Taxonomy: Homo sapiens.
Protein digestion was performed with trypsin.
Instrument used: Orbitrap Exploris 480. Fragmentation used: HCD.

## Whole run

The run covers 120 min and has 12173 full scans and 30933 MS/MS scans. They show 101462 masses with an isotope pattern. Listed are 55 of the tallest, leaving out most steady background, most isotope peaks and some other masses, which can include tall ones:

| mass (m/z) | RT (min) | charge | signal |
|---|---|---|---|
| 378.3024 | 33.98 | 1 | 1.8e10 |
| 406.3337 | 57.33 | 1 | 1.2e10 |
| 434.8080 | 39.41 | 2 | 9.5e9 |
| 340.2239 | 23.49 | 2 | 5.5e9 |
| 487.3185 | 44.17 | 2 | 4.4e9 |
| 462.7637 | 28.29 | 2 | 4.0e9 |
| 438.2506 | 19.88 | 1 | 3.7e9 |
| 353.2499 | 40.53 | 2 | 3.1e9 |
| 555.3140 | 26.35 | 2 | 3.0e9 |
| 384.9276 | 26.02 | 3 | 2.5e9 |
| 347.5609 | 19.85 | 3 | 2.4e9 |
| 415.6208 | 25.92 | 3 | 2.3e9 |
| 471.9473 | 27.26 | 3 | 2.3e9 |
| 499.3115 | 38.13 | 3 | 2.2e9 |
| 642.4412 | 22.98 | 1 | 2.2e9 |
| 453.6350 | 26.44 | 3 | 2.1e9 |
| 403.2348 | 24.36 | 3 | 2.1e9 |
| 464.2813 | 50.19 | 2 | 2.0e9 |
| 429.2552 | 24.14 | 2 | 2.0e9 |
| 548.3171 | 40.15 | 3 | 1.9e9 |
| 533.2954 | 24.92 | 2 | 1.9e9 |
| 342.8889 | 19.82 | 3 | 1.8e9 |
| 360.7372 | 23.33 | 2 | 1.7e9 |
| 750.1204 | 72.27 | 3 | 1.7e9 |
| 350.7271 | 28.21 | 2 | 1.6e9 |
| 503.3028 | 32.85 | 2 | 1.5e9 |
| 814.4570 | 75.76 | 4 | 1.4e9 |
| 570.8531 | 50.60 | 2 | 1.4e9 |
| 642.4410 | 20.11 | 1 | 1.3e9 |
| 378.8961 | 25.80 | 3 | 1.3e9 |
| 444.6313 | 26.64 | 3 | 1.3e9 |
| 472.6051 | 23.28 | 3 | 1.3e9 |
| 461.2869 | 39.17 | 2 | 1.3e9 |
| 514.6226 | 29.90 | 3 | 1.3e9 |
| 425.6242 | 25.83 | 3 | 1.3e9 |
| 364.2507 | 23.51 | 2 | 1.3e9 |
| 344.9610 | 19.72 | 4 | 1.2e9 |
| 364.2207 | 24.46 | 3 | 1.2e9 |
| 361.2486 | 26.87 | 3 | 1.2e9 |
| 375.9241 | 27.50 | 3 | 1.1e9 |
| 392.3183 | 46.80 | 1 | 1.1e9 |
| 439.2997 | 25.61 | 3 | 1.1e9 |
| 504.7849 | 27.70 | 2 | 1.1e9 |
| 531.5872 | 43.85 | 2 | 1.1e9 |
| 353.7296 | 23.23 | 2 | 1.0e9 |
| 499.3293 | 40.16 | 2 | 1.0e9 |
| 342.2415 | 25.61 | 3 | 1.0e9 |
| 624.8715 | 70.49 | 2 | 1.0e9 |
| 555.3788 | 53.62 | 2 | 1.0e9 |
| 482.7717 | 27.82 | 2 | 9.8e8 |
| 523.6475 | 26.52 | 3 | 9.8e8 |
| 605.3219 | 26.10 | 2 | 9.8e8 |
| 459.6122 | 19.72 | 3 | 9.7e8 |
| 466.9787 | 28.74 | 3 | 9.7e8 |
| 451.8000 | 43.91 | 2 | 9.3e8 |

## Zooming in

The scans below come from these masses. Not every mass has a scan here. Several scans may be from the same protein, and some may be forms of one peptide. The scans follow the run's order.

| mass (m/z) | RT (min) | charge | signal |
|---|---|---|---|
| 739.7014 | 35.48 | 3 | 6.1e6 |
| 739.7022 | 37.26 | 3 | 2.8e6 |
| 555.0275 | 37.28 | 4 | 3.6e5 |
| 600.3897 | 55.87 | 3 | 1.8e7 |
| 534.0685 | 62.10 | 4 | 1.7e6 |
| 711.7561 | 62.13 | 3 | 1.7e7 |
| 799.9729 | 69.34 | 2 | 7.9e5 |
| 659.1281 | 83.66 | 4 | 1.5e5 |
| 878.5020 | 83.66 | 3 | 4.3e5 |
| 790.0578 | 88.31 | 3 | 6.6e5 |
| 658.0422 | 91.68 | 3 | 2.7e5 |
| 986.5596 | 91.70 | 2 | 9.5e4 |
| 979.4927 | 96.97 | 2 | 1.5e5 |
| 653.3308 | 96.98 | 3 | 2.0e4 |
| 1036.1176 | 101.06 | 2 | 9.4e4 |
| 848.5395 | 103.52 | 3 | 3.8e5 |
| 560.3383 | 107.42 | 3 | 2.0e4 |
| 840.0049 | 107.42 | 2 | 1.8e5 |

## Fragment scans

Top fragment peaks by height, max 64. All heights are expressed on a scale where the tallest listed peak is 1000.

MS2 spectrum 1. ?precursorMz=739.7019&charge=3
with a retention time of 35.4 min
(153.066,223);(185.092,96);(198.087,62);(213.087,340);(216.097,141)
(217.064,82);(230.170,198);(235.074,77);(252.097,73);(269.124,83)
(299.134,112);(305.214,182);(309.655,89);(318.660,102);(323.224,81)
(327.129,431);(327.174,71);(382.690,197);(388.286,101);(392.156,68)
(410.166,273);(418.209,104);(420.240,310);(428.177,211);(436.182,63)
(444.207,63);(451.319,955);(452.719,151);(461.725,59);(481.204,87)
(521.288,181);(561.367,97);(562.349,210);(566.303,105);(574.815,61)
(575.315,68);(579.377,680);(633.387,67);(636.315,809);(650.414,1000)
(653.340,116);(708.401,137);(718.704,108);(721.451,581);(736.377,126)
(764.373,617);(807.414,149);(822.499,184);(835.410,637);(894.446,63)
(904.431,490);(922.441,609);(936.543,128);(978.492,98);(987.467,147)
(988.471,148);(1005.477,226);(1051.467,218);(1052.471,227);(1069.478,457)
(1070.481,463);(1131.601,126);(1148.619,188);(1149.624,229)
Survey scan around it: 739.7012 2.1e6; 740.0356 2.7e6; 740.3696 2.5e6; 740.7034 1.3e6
ID: [+304.2071]-N[+0.9840]TDQASM[+15.9949]PDNTAAQK[+304.2071] (99%)
Ions assigned:
(153.066,223) [?];(185.092,96) [internal PD-CO];(198.087,62) [internal NT-H2O];(213.087,340) [internal PD];(216.097,141) [internal NT]
(217.064,82) [internal SM[+15.9949]-H2O];(230.170,198) [?];(235.074,77) [internal SM[+15.9949]];(252.097,73) [?];(269.124,83) [?]
(299.134,112) [?];(305.214,182) [tag ion];(309.655,89) [?];(318.660,102) [?];(323.224,81) [?]
(327.129,431) [internal PDN];(327.174,71) [?];(382.690,197) [?];(388.286,101) [?];(392.156,68) [?]
(410.166,273) [?];(418.209,104) [?];(420.240,310) [b1];(428.177,211) [internal PDNT];(436.182,63) [?]
(444.207,63) [?];(451.319,955) [y1];(452.719,151) [?];(461.725,59) [?];(481.204,87) [?]
(521.288,181) [b2];(561.367,97) [y2-H2O];(562.349,210) [y2-NH3];(566.303,105) [y8-NH3++];(574.815,61) [y8++]
(575.315,68) [y8++ 13C];(579.377,680) [y2];(633.387,67) [y3-NH3];(636.315,809) [b3];(650.414,1000) [y3]
(653.340,116) [?];(708.401,137) [?];(718.704,108) [?];(721.451,581) [y4];(736.377,126) [a4]
(764.373,617) [b4];(807.414,149) [a5];(822.499,184) [y5];(835.410,637) [b5];(894.446,63) [a6]
(904.431,490) [b6-H2O];(922.441,609) [b6];(936.543,128) [y6];(978.492,98) [?];(987.467,147) [?]
(988.471,148) [?];(1005.477,226) [b7-CH4SO];(1051.467,218) [b7-H2O];(1052.471,227) [b7-H2O 13C];(1069.478,457) [b7]
(1070.481,463) [b7 13C];(1131.601,126) [y8-NH3];(1148.619,188) [y8];(1149.624,229) [y8 13C]

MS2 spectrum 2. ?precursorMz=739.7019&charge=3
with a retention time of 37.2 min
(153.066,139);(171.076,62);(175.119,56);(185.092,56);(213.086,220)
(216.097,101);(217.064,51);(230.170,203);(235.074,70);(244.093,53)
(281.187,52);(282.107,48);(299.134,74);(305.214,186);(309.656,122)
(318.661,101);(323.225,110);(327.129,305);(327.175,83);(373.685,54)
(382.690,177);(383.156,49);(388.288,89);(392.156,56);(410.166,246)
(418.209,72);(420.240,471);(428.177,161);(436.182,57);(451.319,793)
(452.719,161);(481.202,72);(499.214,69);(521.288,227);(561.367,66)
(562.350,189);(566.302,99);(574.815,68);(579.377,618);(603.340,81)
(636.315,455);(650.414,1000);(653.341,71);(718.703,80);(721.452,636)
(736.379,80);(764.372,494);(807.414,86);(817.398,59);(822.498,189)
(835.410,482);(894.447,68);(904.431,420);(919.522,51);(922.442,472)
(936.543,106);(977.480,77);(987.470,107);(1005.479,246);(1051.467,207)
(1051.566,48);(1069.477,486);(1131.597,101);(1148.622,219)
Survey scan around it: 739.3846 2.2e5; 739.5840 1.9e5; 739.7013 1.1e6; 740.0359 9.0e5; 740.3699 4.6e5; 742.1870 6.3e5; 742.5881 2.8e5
Same precursor as scan 1, but 2 min later. The peaks in common include scan 1's y1, y2, y3, y4, y5, y6, y8 and y8++.
ID: [+304.2071]-N[+0.9840]TDQASM[+15.9949]PDNTAAQK[+304.2071] (99%)
Ions assigned:
(153.066,139) [?];(171.076,62) [?];(175.119,56) [?];(185.092,56) [internal PD-CO];(213.086,220) [internal PD]
(216.097,101) [internal NT];(217.064,51) [internal SM[+15.9949]-H2O];(230.170,203) [?];(235.074,70) [internal SM[+15.9949]];(244.093,53) [internal DQ]
(281.187,52) [?];(282.107,48) [?];(299.134,74) [?];(305.214,186) [tag ion];(309.656,122) [?]
(318.661,101) [?];(323.225,110) [?];(327.129,305) [internal PDN];(327.175,83) [?];(373.685,54) [?]
(382.690,177) [?];(383.156,49) [?];(388.288,89) [?];(392.156,56) [?];(410.166,246) [?]
(418.209,72) [?];(420.240,471) [b1];(428.177,161) [internal PDNT];(436.182,57) [?];(451.319,793) [y1]
(452.719,161) [?];(481.202,72) [?];(499.214,69) [internal PDNTA];(521.288,227) [b2];(561.367,66) [y2-H2O]
(562.350,189) [y2-NH3];(566.302,99) [y8-NH3++];(574.815,68) [y8++];(579.377,618) [y2];(603.340,81) [?]
(636.315,455) [b3];(650.414,1000) [y3];(653.341,71) [?];(718.703,80) [?];(721.452,636) [y4]
(736.379,80) [a4];(764.372,494) [b4];(807.414,86) [a5];(817.398,59) [b5-H2O];(822.498,189) [y5]
(835.410,482) [b5];(894.447,68) [a6];(904.431,420) [b6-H2O];(919.522,51) [y6-NH3];(922.442,472) [b6]
(936.543,106) [y6];(977.480,77) [?];(987.470,107) [?];(1005.479,246) [b7-CH4SO];(1051.467,207) [b7-H2O]
(1051.566,48) [y7];(1069.477,486) [b7];(1131.597,101) [y8-NH3];(1148.622,219) [y8]

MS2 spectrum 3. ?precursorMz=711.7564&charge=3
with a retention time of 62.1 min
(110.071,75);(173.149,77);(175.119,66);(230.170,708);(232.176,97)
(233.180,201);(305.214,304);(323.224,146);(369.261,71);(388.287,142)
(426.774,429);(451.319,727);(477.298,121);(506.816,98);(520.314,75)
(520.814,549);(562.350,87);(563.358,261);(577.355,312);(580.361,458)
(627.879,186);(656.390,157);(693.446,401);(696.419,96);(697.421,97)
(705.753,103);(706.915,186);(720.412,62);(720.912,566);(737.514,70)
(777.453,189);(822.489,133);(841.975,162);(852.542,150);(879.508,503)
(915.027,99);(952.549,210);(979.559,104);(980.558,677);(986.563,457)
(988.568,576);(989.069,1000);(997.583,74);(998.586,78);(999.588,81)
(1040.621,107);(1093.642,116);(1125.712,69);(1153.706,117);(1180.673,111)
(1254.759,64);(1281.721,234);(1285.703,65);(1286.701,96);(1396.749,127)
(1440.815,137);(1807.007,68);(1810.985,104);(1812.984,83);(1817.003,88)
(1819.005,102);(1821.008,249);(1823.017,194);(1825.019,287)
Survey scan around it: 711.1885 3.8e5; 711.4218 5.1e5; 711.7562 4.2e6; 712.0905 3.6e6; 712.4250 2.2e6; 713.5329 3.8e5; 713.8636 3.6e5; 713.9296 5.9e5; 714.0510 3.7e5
ID: [+304.2071]-K[+304.2071]DTSITGELEK[+304.2071] (99%)
Ions assigned:
(110.071,75) [?];(173.149,77) [?];(175.119,66) [?];(230.170,708) [?];(232.176,97) [?]
(233.180,201) [?];(305.214,304) [tag ion];(323.224,146) [?];(369.261,71) [b1++];(388.287,142) [?]
(426.774,429) [b2++];(451.319,727) [y1];(477.298,121) [b3++];(506.816,98) [?];(520.314,75) [?]
(520.814,549) [b4++];(562.350,87) [y2-H2O];(563.358,261) [?];(577.355,312) [b5++];(580.361,458) [y2]
(627.879,186) [b6++];(656.390,157) [b7++];(693.446,401) [y3];(696.419,96) [?];(697.421,97) [?]
(705.753,103) [precursor-H2O+++];(706.915,186) [?];(720.412,62) [?];(720.912,566) [b8++];(737.514,70) [b1]
(777.453,189) [b9++];(822.489,133) [y4];(841.975,162) [b10++];(852.542,150) [b2];(879.508,503) [y5]
(915.027,99) [?];(952.549,210) [?];(979.559,104) [?];(980.558,677) [y6];(986.563,457) [?]
(988.568,576) [?];(989.069,1000) [?];(997.583,74) [?];(998.586,78) [?];(999.588,81) [?]
(1040.621,107) [b4];(1093.642,116) [y7];(1125.712,69) [a5];(1153.706,117) [b5];(1180.673,111) [y8]
(1254.759,64) [b6];(1281.721,234) [y9];(1285.703,65) [?];(1286.701,96) [?];(1396.749,127) [y10]
(1440.815,137) [b8];(1807.007,68) [?];(1810.985,104) [?];(1812.984,83) [?];(1817.003,88) [?]
(1819.005,102) [?];(1821.008,249) [?];(1823.017,194) [?];(1825.019,287) [?]

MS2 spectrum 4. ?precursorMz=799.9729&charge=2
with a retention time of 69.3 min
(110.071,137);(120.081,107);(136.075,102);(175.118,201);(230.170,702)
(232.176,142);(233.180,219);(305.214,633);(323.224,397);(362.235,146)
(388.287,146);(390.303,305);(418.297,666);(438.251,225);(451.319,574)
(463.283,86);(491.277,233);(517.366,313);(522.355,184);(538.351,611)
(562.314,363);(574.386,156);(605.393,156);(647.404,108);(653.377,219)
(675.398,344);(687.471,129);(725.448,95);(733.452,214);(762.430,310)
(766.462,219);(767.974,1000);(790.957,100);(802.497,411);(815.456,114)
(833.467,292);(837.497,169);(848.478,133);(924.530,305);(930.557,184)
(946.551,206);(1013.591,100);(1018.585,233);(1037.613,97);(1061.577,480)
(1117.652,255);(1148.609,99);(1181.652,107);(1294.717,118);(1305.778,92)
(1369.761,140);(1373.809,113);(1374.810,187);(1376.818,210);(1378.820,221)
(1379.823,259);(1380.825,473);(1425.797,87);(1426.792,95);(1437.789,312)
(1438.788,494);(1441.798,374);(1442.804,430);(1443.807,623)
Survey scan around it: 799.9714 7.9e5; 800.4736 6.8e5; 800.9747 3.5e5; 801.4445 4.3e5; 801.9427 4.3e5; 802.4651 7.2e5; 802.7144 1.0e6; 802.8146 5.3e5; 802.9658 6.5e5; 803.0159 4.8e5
ID: [+304.2071]-IVGLDQM[+15.9949]AK[+304.2071] (99%)
Ions assigned:
(110.071,137) [?];(120.081,107) [?];(136.075,102) [?];(175.118,201) [?];(230.170,702) [?]
(232.176,142) [?];(233.180,219) [?];(305.214,633) [tag ion];(323.224,397) [?];(362.235,146) [?]
(388.287,146) [?];(390.303,305) [a1];(418.297,666) [b1];(438.251,225) [?];(451.319,574) [y1]
(463.283,86) [?];(491.277,233) [?];(517.366,313) [b2];(522.355,184) [y2];(538.351,611) [?]
(562.314,363) [?];(574.386,156) [b3];(605.393,156) [y3-CH4SO];(647.404,108) [?];(653.377,219) [?]
(675.398,344) [?];(687.471,129) [b4];(725.448,95) [?];(733.452,214) [y4-CH4SO];(762.430,310) [?]
(766.462,219) [?];(767.974,1000) [precursor-CH4SO++];(790.957,100) [?];(802.497,411) [b5];(815.456,114) [?]
(833.467,292) [?];(837.497,169) [?];(848.478,133) [y5-CH4SO];(924.530,305) [?];(930.557,184) [b6]
(946.551,206) [?];(1013.591,100) [b7-CH4SO];(1018.585,233) [y7-CH4SO];(1037.613,97) [?];(1061.577,480) [?]
(1117.652,255) [y8-CH4SO];(1148.609,99) [?];(1181.652,107) [y8];(1294.717,118) [?];(1305.778,92) [?]
(1369.761,140) [?];(1373.809,113) [?];(1374.810,187) [?];(1376.818,210) [?];(1378.820,221) [?]
(1379.823,259) [?];(1380.825,473) [?];(1425.797,87) [?];(1426.792,95) [?];(1437.789,312) [?]
(1438.788,494) [?];(1441.798,374) [?];(1442.804,430) [?];(1443.807,623) [?]

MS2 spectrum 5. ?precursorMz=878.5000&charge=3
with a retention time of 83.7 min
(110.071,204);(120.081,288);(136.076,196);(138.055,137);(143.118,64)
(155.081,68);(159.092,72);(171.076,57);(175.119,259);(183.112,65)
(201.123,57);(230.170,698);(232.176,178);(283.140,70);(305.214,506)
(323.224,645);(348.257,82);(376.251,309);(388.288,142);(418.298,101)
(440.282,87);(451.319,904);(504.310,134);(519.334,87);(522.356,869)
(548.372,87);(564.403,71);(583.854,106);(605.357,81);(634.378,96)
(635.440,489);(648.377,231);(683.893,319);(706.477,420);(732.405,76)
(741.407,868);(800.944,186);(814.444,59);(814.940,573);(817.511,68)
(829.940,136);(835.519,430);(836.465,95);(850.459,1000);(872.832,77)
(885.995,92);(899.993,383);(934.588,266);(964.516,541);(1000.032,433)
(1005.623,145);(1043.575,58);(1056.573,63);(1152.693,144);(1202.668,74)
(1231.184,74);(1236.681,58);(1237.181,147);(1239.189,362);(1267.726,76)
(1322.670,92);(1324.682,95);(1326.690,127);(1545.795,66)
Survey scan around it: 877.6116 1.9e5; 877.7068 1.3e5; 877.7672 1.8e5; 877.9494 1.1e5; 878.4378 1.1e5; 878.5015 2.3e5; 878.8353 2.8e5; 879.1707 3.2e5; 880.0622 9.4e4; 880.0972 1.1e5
ID: [+304.2071]-AQTK[+304.2071]EQ[+0.9840]ADFAVEALAK[+304.2071] (99%)
Ions assigned:
(110.071,204) [?];(120.081,288) [imm. F];(136.076,196) [?];(138.055,137) [?];(143.118,64) [?]
(155.081,68) [?];(159.092,72) [?];(171.076,57) [?];(175.119,259) [?];(183.112,65) [?]
(201.123,57) [?];(230.170,698) [?];(232.176,178) [?];(283.140,70) [?];(305.214,506) [tag ion]
(323.224,645) [?];(348.257,82) [a1];(376.251,309) [b1];(388.288,142) [?];(418.298,101) [?]
(440.282,87) [?];(451.319,904) [y1];(504.310,134) [b2];(519.334,87) [b4++];(522.356,869) [y2]
(548.372,87) [?];(564.403,71) [?];(583.854,106) [b5++];(605.357,81) [b3];(634.378,96) [?]
(635.440,489) [y3];(648.377,231) [b6++];(683.893,319) [b7++];(706.477,420) [y4];(732.405,76) [b8-H2O++]
(741.407,868) [b8++];(800.944,186) [?];(814.444,59) [?];(814.940,573) [b9++];(817.511,68) [y5-H2O]
(829.940,136) [?];(835.519,430) [y5];(836.465,95) [?];(850.459,1000) [b10++];(872.832,77) [precursor-NH3+++]
(885.995,92) [?];(899.993,383) [b11++];(934.588,266) [y6];(964.516,541) [b12++];(1000.032,433) [b13++]
(1005.623,145) [y7];(1043.575,58) [?];(1056.573,63) [b14++];(1152.693,144) [y8];(1202.668,74) [?]
(1231.184,74) [?];(1236.681,58) [?];(1237.181,147) [?];(1239.189,362) [?];(1267.726,76) [y9]
(1322.670,92) [?];(1324.682,95) [?];(1326.690,127) [?];(1545.795,66) [?]

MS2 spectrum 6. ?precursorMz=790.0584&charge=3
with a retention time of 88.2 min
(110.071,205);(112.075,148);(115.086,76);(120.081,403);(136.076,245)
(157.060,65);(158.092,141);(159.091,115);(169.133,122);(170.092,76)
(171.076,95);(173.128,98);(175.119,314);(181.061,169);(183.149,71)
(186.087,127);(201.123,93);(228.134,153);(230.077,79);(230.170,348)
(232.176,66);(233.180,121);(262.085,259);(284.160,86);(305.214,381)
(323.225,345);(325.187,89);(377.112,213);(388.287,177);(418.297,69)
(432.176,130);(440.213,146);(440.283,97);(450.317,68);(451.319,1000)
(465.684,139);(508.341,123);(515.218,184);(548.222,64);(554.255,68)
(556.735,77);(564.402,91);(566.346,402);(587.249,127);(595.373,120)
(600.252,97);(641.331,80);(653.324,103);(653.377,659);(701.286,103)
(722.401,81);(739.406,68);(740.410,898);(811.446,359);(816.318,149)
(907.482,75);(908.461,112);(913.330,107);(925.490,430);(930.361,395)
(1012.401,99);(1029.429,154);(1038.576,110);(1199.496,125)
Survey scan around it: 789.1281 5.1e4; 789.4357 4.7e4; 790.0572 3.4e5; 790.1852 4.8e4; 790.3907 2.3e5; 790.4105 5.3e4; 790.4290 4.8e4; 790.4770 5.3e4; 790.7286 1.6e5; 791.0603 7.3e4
ID: NM[+15.9949]DPLNDNVTSLLNASSDK[+304.2071] (99%)
Ions assigned:
(110.071,205) [?];(112.075,148) [?];(115.086,76) [?];(120.081,403) [?];(136.076,245) [?]
(157.060,65) [?];(158.092,141) [internal NA-CO];(159.091,115) [?];(169.133,122) [?];(170.092,76) [?]
(171.076,95) [?];(173.128,98) [internal VT-CO];(175.119,314) [?];(181.061,169) [?];(183.149,71) [?]
(186.087,127) [internal NA];(201.123,93) [internal VT];(228.134,153) [internal LN];(230.077,79) [internal ND];(230.170,348) [?]
(232.176,66) [?];(233.180,121) [?];(262.085,259) [b2];(284.160,86) [?];(305.214,381) [tag ion]
(323.225,345) [?];(325.187,89) [internal PLN];(377.112,213) [b3];(388.287,177) [?];(418.297,69) [?]
(432.176,130) [?];(440.213,146) [internal DPLN];(440.283,97) [?];(450.317,68) [?];(451.319,1000) [y1]
(465.684,139) [?];(508.341,123) [?];(515.218,184) [?];(548.222,64) [?];(554.255,68) [internal PLNDN]
(556.735,77) [?];(564.402,91) [?];(566.346,402) [y2];(587.249,127) [b5];(595.373,120) [?]
(600.252,97) [?];(641.331,80) [?];(653.324,103) [internal PLNDNV];(653.377,659) [y3];(701.286,103) [b6]
(722.401,81) [y4-H2O];(739.406,68) [?];(740.410,898) [y4];(811.446,359) [y5];(816.318,149) [b7]
(907.482,75) [y6-H2O];(908.461,112) [y6-NH3];(913.330,107) [b8-NH3];(925.490,430) [y6];(930.361,395) [b8]
(1012.401,99) [b9-NH3];(1029.429,154) [b9];(1038.576,110) [y7];(1199.496,125) [b11-H2O]

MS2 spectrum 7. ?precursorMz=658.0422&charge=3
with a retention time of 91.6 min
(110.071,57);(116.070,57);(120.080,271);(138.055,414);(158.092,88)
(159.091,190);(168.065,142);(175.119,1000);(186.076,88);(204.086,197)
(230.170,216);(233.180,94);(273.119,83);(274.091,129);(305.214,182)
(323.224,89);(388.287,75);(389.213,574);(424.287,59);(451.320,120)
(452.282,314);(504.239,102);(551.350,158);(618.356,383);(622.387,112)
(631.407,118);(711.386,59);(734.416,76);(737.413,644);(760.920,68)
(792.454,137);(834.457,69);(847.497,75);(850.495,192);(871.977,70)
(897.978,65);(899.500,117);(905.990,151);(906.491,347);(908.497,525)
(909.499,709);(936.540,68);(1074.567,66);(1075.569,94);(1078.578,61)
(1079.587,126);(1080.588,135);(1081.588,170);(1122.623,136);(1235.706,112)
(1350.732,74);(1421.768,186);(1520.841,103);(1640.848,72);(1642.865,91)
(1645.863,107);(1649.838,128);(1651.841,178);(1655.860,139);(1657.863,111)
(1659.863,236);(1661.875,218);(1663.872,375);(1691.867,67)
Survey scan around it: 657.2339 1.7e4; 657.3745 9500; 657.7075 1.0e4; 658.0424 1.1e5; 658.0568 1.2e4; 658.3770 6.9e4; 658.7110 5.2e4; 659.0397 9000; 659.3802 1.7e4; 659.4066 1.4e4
ID: [+304.2071]-FVADLWK[+304.2071]DVDR (99%)
Ions assigned:
(110.071,57) [?];(116.070,57) [?];(120.080,271) [imm. F];(138.055,414) [?];(158.092,88) [y1-NH3]
(159.091,190) [imm. W];(168.065,142) [?];(175.119,1000) [y1];(186.076,88) [?];(204.086,197) [?]
(230.170,216) [?];(233.180,94) [?];(273.119,83) [y2-NH3];(274.091,129) [?];(305.214,182) [tag ion]
(323.224,89) [?];(388.287,75) [?];(389.213,574) [y3];(424.287,59) [a1];(451.320,120) [?]
(452.282,314) [b1];(504.239,102) [y4];(551.350,158) [b2];(618.356,383) [y7++];(622.387,112) [b3]
(631.407,118) [?];(711.386,59) [y9++];(734.416,76) [internal WK[+304.2071]D];(737.413,644) [b4];(760.920,68) [y10++]
(792.454,137) [b8++];(834.457,69) [?];(847.497,75) [internal DLWK[+304.2071]];(850.495,192) [b5];(871.977,70) [?]
(897.978,65) [?];(899.500,117) [b10++];(905.990,151) [?];(906.491,347) [?];(908.497,525) [?]
(909.499,709) [?];(936.540,68) [y5];(1074.567,66) [?];(1075.569,94) [?];(1078.578,61) [?]
(1079.587,126) [?];(1080.588,135) [?];(1081.588,170) [?];(1122.623,136) [y6];(1235.706,112) [y7]
(1350.732,74) [y8];(1421.768,186) [y9];(1520.841,103) [y10];(1640.848,72) [?];(1642.865,91) [?]
(1645.863,107) [?];(1649.838,128) [?];(1651.841,178) [?];(1655.860,139) [?];(1657.863,111) [?]
(1659.863,236) [?];(1661.875,218) [?];(1663.872,375) [?];(1691.867,67) [?]

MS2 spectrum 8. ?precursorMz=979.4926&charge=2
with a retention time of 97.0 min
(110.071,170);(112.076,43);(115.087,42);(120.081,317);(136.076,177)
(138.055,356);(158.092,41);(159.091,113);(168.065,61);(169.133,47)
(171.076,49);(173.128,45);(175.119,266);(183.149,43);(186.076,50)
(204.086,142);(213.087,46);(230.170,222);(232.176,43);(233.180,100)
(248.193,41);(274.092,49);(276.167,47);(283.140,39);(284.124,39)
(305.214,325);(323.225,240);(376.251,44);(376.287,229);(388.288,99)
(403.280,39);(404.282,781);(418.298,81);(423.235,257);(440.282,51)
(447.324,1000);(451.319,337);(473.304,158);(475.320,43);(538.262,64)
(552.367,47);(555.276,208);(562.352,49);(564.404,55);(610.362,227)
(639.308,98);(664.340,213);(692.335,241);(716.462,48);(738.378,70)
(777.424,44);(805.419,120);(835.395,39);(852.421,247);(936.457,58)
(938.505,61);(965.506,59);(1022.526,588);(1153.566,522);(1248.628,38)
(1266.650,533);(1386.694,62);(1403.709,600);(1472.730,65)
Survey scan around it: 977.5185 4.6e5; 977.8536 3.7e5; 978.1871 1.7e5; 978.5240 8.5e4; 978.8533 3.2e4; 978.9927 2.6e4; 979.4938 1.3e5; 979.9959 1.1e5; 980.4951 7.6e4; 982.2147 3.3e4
ID: [+304.2071]-VC[+47.9847]HLMGINVTDFTR (90%)
Ions assigned:
(110.071,170) [imm. H];(112.076,43) [?];(115.087,42) [?];(120.081,317) [imm. F];(136.076,177) [?]
(138.055,356) [?];(158.092,41) [y1-NH3];(159.091,113) [?];(168.065,61) [?];(169.133,47) [?]
(171.076,49) [?];(173.128,45) [?];(175.119,266) [y1];(183.149,43) [?];(186.076,50) [?]
(204.086,142) [?];(213.087,46) [?];(230.170,222) [?];(232.176,43) [?];(233.180,100) [?]
(248.193,41) [?];(274.092,49) [?];(276.167,47) [y2];(283.140,39) [?];(284.124,39) [?]
(305.214,325) [tag ion];(323.225,240) [?];(376.251,44) [?];(376.287,229) [a1];(388.288,99) [?]
(403.280,39) [?];(404.282,781) [b1];(418.298,81) [?];(423.235,257) [y3];(440.282,51) [?]
(447.324,1000) [?];(451.319,337) [?];(473.304,158) [?];(475.320,43) [?];(538.262,64) [y4]
(552.367,47) [?];(555.276,208) [b2];(562.352,49) [?];(564.404,55) [?];(610.362,227) [?]
(639.308,98) [y5];(664.340,213) [a3];(692.335,241) [b3];(716.462,48) [?];(738.378,70) [y6]
(777.424,44) [a4];(805.419,120) [b4];(835.395,39) [y7-NH3];(852.421,247) [y7];(936.457,58) [b5]
(938.505,61) [?];(965.506,59) [y8];(1022.526,588) [y9];(1153.566,522) [y10];(1248.628,38) [?]
(1266.650,533) [y11];(1386.694,62) [y12-NH3];(1403.709,600) [y12];(1472.730,65) [?]

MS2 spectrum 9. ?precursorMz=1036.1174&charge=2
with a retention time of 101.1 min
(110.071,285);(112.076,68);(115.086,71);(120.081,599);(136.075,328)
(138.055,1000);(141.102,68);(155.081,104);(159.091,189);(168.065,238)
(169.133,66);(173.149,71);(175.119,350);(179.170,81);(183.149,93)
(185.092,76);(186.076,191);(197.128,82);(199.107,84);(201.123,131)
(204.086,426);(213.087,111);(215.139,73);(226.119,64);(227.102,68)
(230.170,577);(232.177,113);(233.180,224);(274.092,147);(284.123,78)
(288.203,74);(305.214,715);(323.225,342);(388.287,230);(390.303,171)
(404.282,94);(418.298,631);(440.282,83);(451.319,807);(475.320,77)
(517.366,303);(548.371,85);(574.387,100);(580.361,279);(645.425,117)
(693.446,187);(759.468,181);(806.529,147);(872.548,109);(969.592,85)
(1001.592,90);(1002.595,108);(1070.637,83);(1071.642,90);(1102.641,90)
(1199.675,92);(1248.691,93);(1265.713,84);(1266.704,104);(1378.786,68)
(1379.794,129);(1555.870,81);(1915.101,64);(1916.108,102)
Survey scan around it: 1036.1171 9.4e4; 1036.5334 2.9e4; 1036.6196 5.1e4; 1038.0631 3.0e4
ID: [+304.2071]-IVGANIETYLLEK[+304.2071] (99%)
Ions assigned:
(110.071,285) [?];(112.076,68) [?];(115.086,71) [?];(120.081,599) [?];(136.075,328) [imm. Y]
(138.055,1000) [?];(141.102,68) [?];(155.081,104) [?];(159.091,189) [?];(168.065,238) [?]
(169.133,66) [?];(173.149,71) [?];(175.119,350) [?];(179.170,81) [?];(183.149,93) [?]
(185.092,76) [?];(186.076,191) [?];(197.128,82) [?];(199.107,84) [?];(201.123,131) [?]
(204.086,426) [?];(213.087,111) [?];(215.139,73) [?];(226.119,64) [?];(227.102,68) [?]
(230.170,577) [?];(232.177,113) [?];(233.180,224) [?];(274.092,147) [?];(284.123,78) [?]
(288.203,74) [?];(305.214,715) [tag ion];(323.225,342) [?];(388.287,230) [?];(390.303,171) [a1]
(404.282,94) [?];(418.298,631) [b1];(440.282,83) [?];(451.319,807) [y1];(475.320,77) [?]
(517.366,303) [b2];(548.371,85) [?];(574.387,100) [b3];(580.361,279) [y2];(645.425,117) [b4]
(693.446,187) [y3];(759.468,181) [b5];(806.529,147) [y4];(872.548,109) [b6];(969.592,85) [y5]
(1001.592,90) [b7];(1002.595,108) [b7 13C];(1070.637,83) [y6];(1071.642,90) [y6 13C];(1102.641,90) [b8]
(1199.675,92) [y7];(1248.691,93) [?];(1265.713,84) [b9];(1266.704,104) [?];(1378.786,68) [b10]
(1379.794,129) [?];(1555.870,81) [?];(1915.101,64) [?];(1916.108,102) [?]

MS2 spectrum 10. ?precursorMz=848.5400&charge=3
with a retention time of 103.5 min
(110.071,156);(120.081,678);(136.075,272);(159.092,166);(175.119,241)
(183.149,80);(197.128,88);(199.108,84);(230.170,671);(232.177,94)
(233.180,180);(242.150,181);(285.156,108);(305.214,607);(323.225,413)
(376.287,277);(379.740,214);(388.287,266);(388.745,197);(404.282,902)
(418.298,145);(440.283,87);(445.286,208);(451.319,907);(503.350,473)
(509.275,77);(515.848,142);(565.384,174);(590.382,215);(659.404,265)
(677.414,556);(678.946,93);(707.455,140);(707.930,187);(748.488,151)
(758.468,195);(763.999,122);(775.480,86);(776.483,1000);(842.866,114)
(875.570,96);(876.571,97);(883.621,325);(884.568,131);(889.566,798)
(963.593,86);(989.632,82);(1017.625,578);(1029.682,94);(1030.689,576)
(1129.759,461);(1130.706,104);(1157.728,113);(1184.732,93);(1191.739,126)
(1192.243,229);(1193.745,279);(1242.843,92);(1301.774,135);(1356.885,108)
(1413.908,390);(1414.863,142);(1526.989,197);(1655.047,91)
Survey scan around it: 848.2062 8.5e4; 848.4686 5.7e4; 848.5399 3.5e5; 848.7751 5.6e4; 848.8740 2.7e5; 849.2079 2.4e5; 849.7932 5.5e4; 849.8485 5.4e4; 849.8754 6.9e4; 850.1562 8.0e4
ID: [+304.2071]-VVSSVLQLGNIVFK[+304.2071]K[+304.2071] (99%)
Ions assigned:
(110.071,156) [?];(120.081,678) [imm. F];(136.075,272) [?];(159.092,166) [?];(175.119,241) [?]
(183.149,80) [?];(197.128,88) [?];(199.108,84) [?];(230.170,671) [?];(232.177,94) [?]
(233.180,180) [?];(242.150,181) [internal LQ];(285.156,108) [internal LGN];(305.214,607) [tag ion];(323.225,413) [?]
(376.287,277) [a1];(379.740,214) [?];(388.287,266) [?];(388.745,197) [?];(404.282,902) [b1]
(418.298,145) [?];(440.283,87) [?];(445.286,208) [?];(451.319,907) [y1];(503.350,473) [b2]
(509.275,77) [?];(515.848,142) [y3++];(565.384,174) [y4++];(590.382,215) [b3];(659.404,265) [b4-H2O]
(677.414,556) [b4];(678.946,93) [y6++];(707.455,140) [y7++];(707.930,187) [?];(748.488,151) [a5]
(758.468,195) [b5-H2O];(763.999,122) [y8++];(775.480,86) [?];(776.483,1000) [b5];(842.866,114) [precursor-NH3+++]
(875.570,96) [?];(876.571,97) [?];(883.621,325) [y2];(884.568,131) [y10++];(889.566,798) [b6]
(963.593,86) [?];(989.632,82) [a7];(1017.625,578) [b7];(1029.682,94) [?];(1030.689,576) [y3]
(1129.759,461) [y4];(1130.706,104) [b8];(1157.728,113) [?];(1184.732,93) [?];(1191.739,126) [?]
(1192.243,229) [?];(1193.745,279) [?];(1242.843,92) [y5];(1301.774,135) [b10];(1356.885,108) [y6]
(1413.908,390) [y7];(1414.863,142) [b11];(1526.989,197) [y8];(1655.047,91) [y9]

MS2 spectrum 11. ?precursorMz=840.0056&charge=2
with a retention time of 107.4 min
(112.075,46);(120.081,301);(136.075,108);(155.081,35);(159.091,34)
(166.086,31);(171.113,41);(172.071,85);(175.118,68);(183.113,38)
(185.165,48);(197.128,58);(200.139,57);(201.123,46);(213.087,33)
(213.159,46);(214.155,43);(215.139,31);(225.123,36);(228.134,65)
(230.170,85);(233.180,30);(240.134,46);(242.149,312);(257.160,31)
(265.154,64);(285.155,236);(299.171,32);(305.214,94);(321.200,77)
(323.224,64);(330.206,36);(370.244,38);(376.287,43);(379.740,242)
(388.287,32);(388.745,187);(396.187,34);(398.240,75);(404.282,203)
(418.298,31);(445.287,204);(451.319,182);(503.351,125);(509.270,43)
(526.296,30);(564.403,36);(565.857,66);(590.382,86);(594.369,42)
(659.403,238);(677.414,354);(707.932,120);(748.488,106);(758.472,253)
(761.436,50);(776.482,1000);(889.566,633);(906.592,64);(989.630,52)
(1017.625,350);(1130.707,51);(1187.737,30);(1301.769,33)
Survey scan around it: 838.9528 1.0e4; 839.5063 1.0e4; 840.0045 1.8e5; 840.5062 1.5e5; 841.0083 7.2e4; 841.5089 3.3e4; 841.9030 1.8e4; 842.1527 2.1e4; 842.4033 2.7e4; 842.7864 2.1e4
Compared with scan 10, this peptide measures about 864.60 Da lighter. The peaks in common include that scan's b2, b3, b4, b5, b6, b7, b8 and b10. Shifted by that mass: that scan's y3 to 166.086 (y1 here), y4 to 265.154 (y2 here).
ID: [+304.2071]-VVSSVLQLGNIVF (99%)
Ions assigned:
(112.075,46) [?];(120.081,301) [imm. F];(136.075,108) [?];(155.081,35) [?];(159.091,34) [?]
(166.086,31) [y1];(171.113,41) [internal LG];(172.071,85) [internal GN];(175.118,68) [?];(183.113,38) [?]
(185.165,48) [internal VL-CO];(197.128,58) [?];(200.139,57) [internal NI-CO];(201.123,46) [?];(213.087,33) [?]
(213.159,46) [internal VL];(214.155,43) [internal LQ-CO];(215.139,31) [?];(225.123,36) [?];(228.134,65) [internal NI]
(230.170,85) [?];(233.180,30) [?];(240.134,46) [?];(242.149,312) [internal LQ];(257.160,31) [?]
(265.154,64) [y2];(285.155,236) [internal LGN];(299.171,32) [internal QLG];(305.214,94) [tag ion];(321.200,77) [?]
(323.224,64) [?];(330.206,36) [?];(370.244,38) [?];(376.287,43) [a1];(379.740,242) [?]
(388.287,32) [?];(388.745,187) [?];(396.187,34) [?];(398.240,75) [internal LGNI];(404.282,203) [b1]
(418.298,31) [?];(445.287,204) [?];(451.319,182) [?];(503.351,125) [b2];(509.270,43) [?]
(526.296,30) [?];(564.403,36) [?];(565.857,66) [?];(590.382,86) [b3];(594.369,42) [?]
(659.403,238) [b4-H2O];(677.414,354) [b4];(707.932,120) [?];(748.488,106) [a5];(758.472,253) [b5-H2O]
(761.436,50) [?];(776.482,1000) [b5];(889.566,633) [b6];(906.592,64) [?];(989.630,52) [a7]
(1017.625,350) [b7];(1130.707,51) [b8];(1187.737,30) [b9];(1301.769,33) [b10]

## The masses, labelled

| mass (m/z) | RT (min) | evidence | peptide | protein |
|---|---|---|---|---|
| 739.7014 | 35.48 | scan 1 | [+304.2071]-N[+0.9840]TDQASM[+15.9949]PDNTAAQK[+304.2071] | MYH11 (or a close relative) |
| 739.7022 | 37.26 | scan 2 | [+304.2071]-N[+0.9840]TDQASM[+15.9949]PDNTAAQK[+304.2071] | MYH11 (or a close relative) |
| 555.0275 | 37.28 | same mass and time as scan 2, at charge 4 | [+304.2071]-N[+0.9840]TDQASM[+15.9949]PDNTAAQK[+304.2071] | MYH11 (or a close relative) |
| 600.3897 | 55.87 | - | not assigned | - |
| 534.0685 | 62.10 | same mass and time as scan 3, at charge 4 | [+304.2071]-K[+304.2071]DTSITGELEK[+304.2071] | MYH11 |
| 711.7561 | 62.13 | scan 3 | [+304.2071]-K[+304.2071]DTSITGELEK[+304.2071] | MYH11 |
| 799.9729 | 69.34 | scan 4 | [+304.2071]-IVGLDQM[+15.9949]AK[+304.2071] | MYH11 |
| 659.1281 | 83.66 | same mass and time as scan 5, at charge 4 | [+304.2071]-AQTK[+304.2071]EQ[+0.9840]ADFAVEALAK[+304.2071] | MYH11 (or a close relative) |
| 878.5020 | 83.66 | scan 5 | [+304.2071]-AQTK[+304.2071]EQ[+0.9840]ADFAVEALAK[+304.2071] | MYH11 (or a close relative) |
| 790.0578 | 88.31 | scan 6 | NM[+15.9949]DPLNDNVTSLLNASSDK[+304.2071] | MYH11 |
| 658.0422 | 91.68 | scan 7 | [+304.2071]-FVADLWK[+304.2071]DVDR | MYH11 |
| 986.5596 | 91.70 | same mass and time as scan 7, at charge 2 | [+304.2071]-FVADLWK[+304.2071]DVDR | MYH11 |
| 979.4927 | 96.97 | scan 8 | [+304.2071]-VC[+47.9847]HLMGINVTDFTR | MYH11 |
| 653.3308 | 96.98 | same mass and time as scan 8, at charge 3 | [+304.2071]-VC[+47.9847]HLMGINVTDFTR | MYH11 |
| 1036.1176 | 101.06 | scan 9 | [+304.2071]-IVGANIETYLLEK[+304.2071] | MYH11 (or a close relative) |
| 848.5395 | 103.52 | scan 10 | [+304.2071]-VVSSVLQLGNIVFK[+304.2071]K[+304.2071] | MYH11 |
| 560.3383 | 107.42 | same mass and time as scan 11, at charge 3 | [+304.2071]-VVSSVLQLGNIVF | MYH11 |
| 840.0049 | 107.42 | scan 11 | [+304.2071]-VVSSVLQLGNIVF | MYH11 |

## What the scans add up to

- Scans 1, 2, 3, 4, 5, 6, 7, 8, 9, 10 and 11: 10 peptides of Myosin-11 (MYH11, P35749). These scans cover residues 206-216, 256-268, 349-363, 366-394, 411-426 and 595-633 of its 1972 residues. 3 of the peptides could also come from a close relative.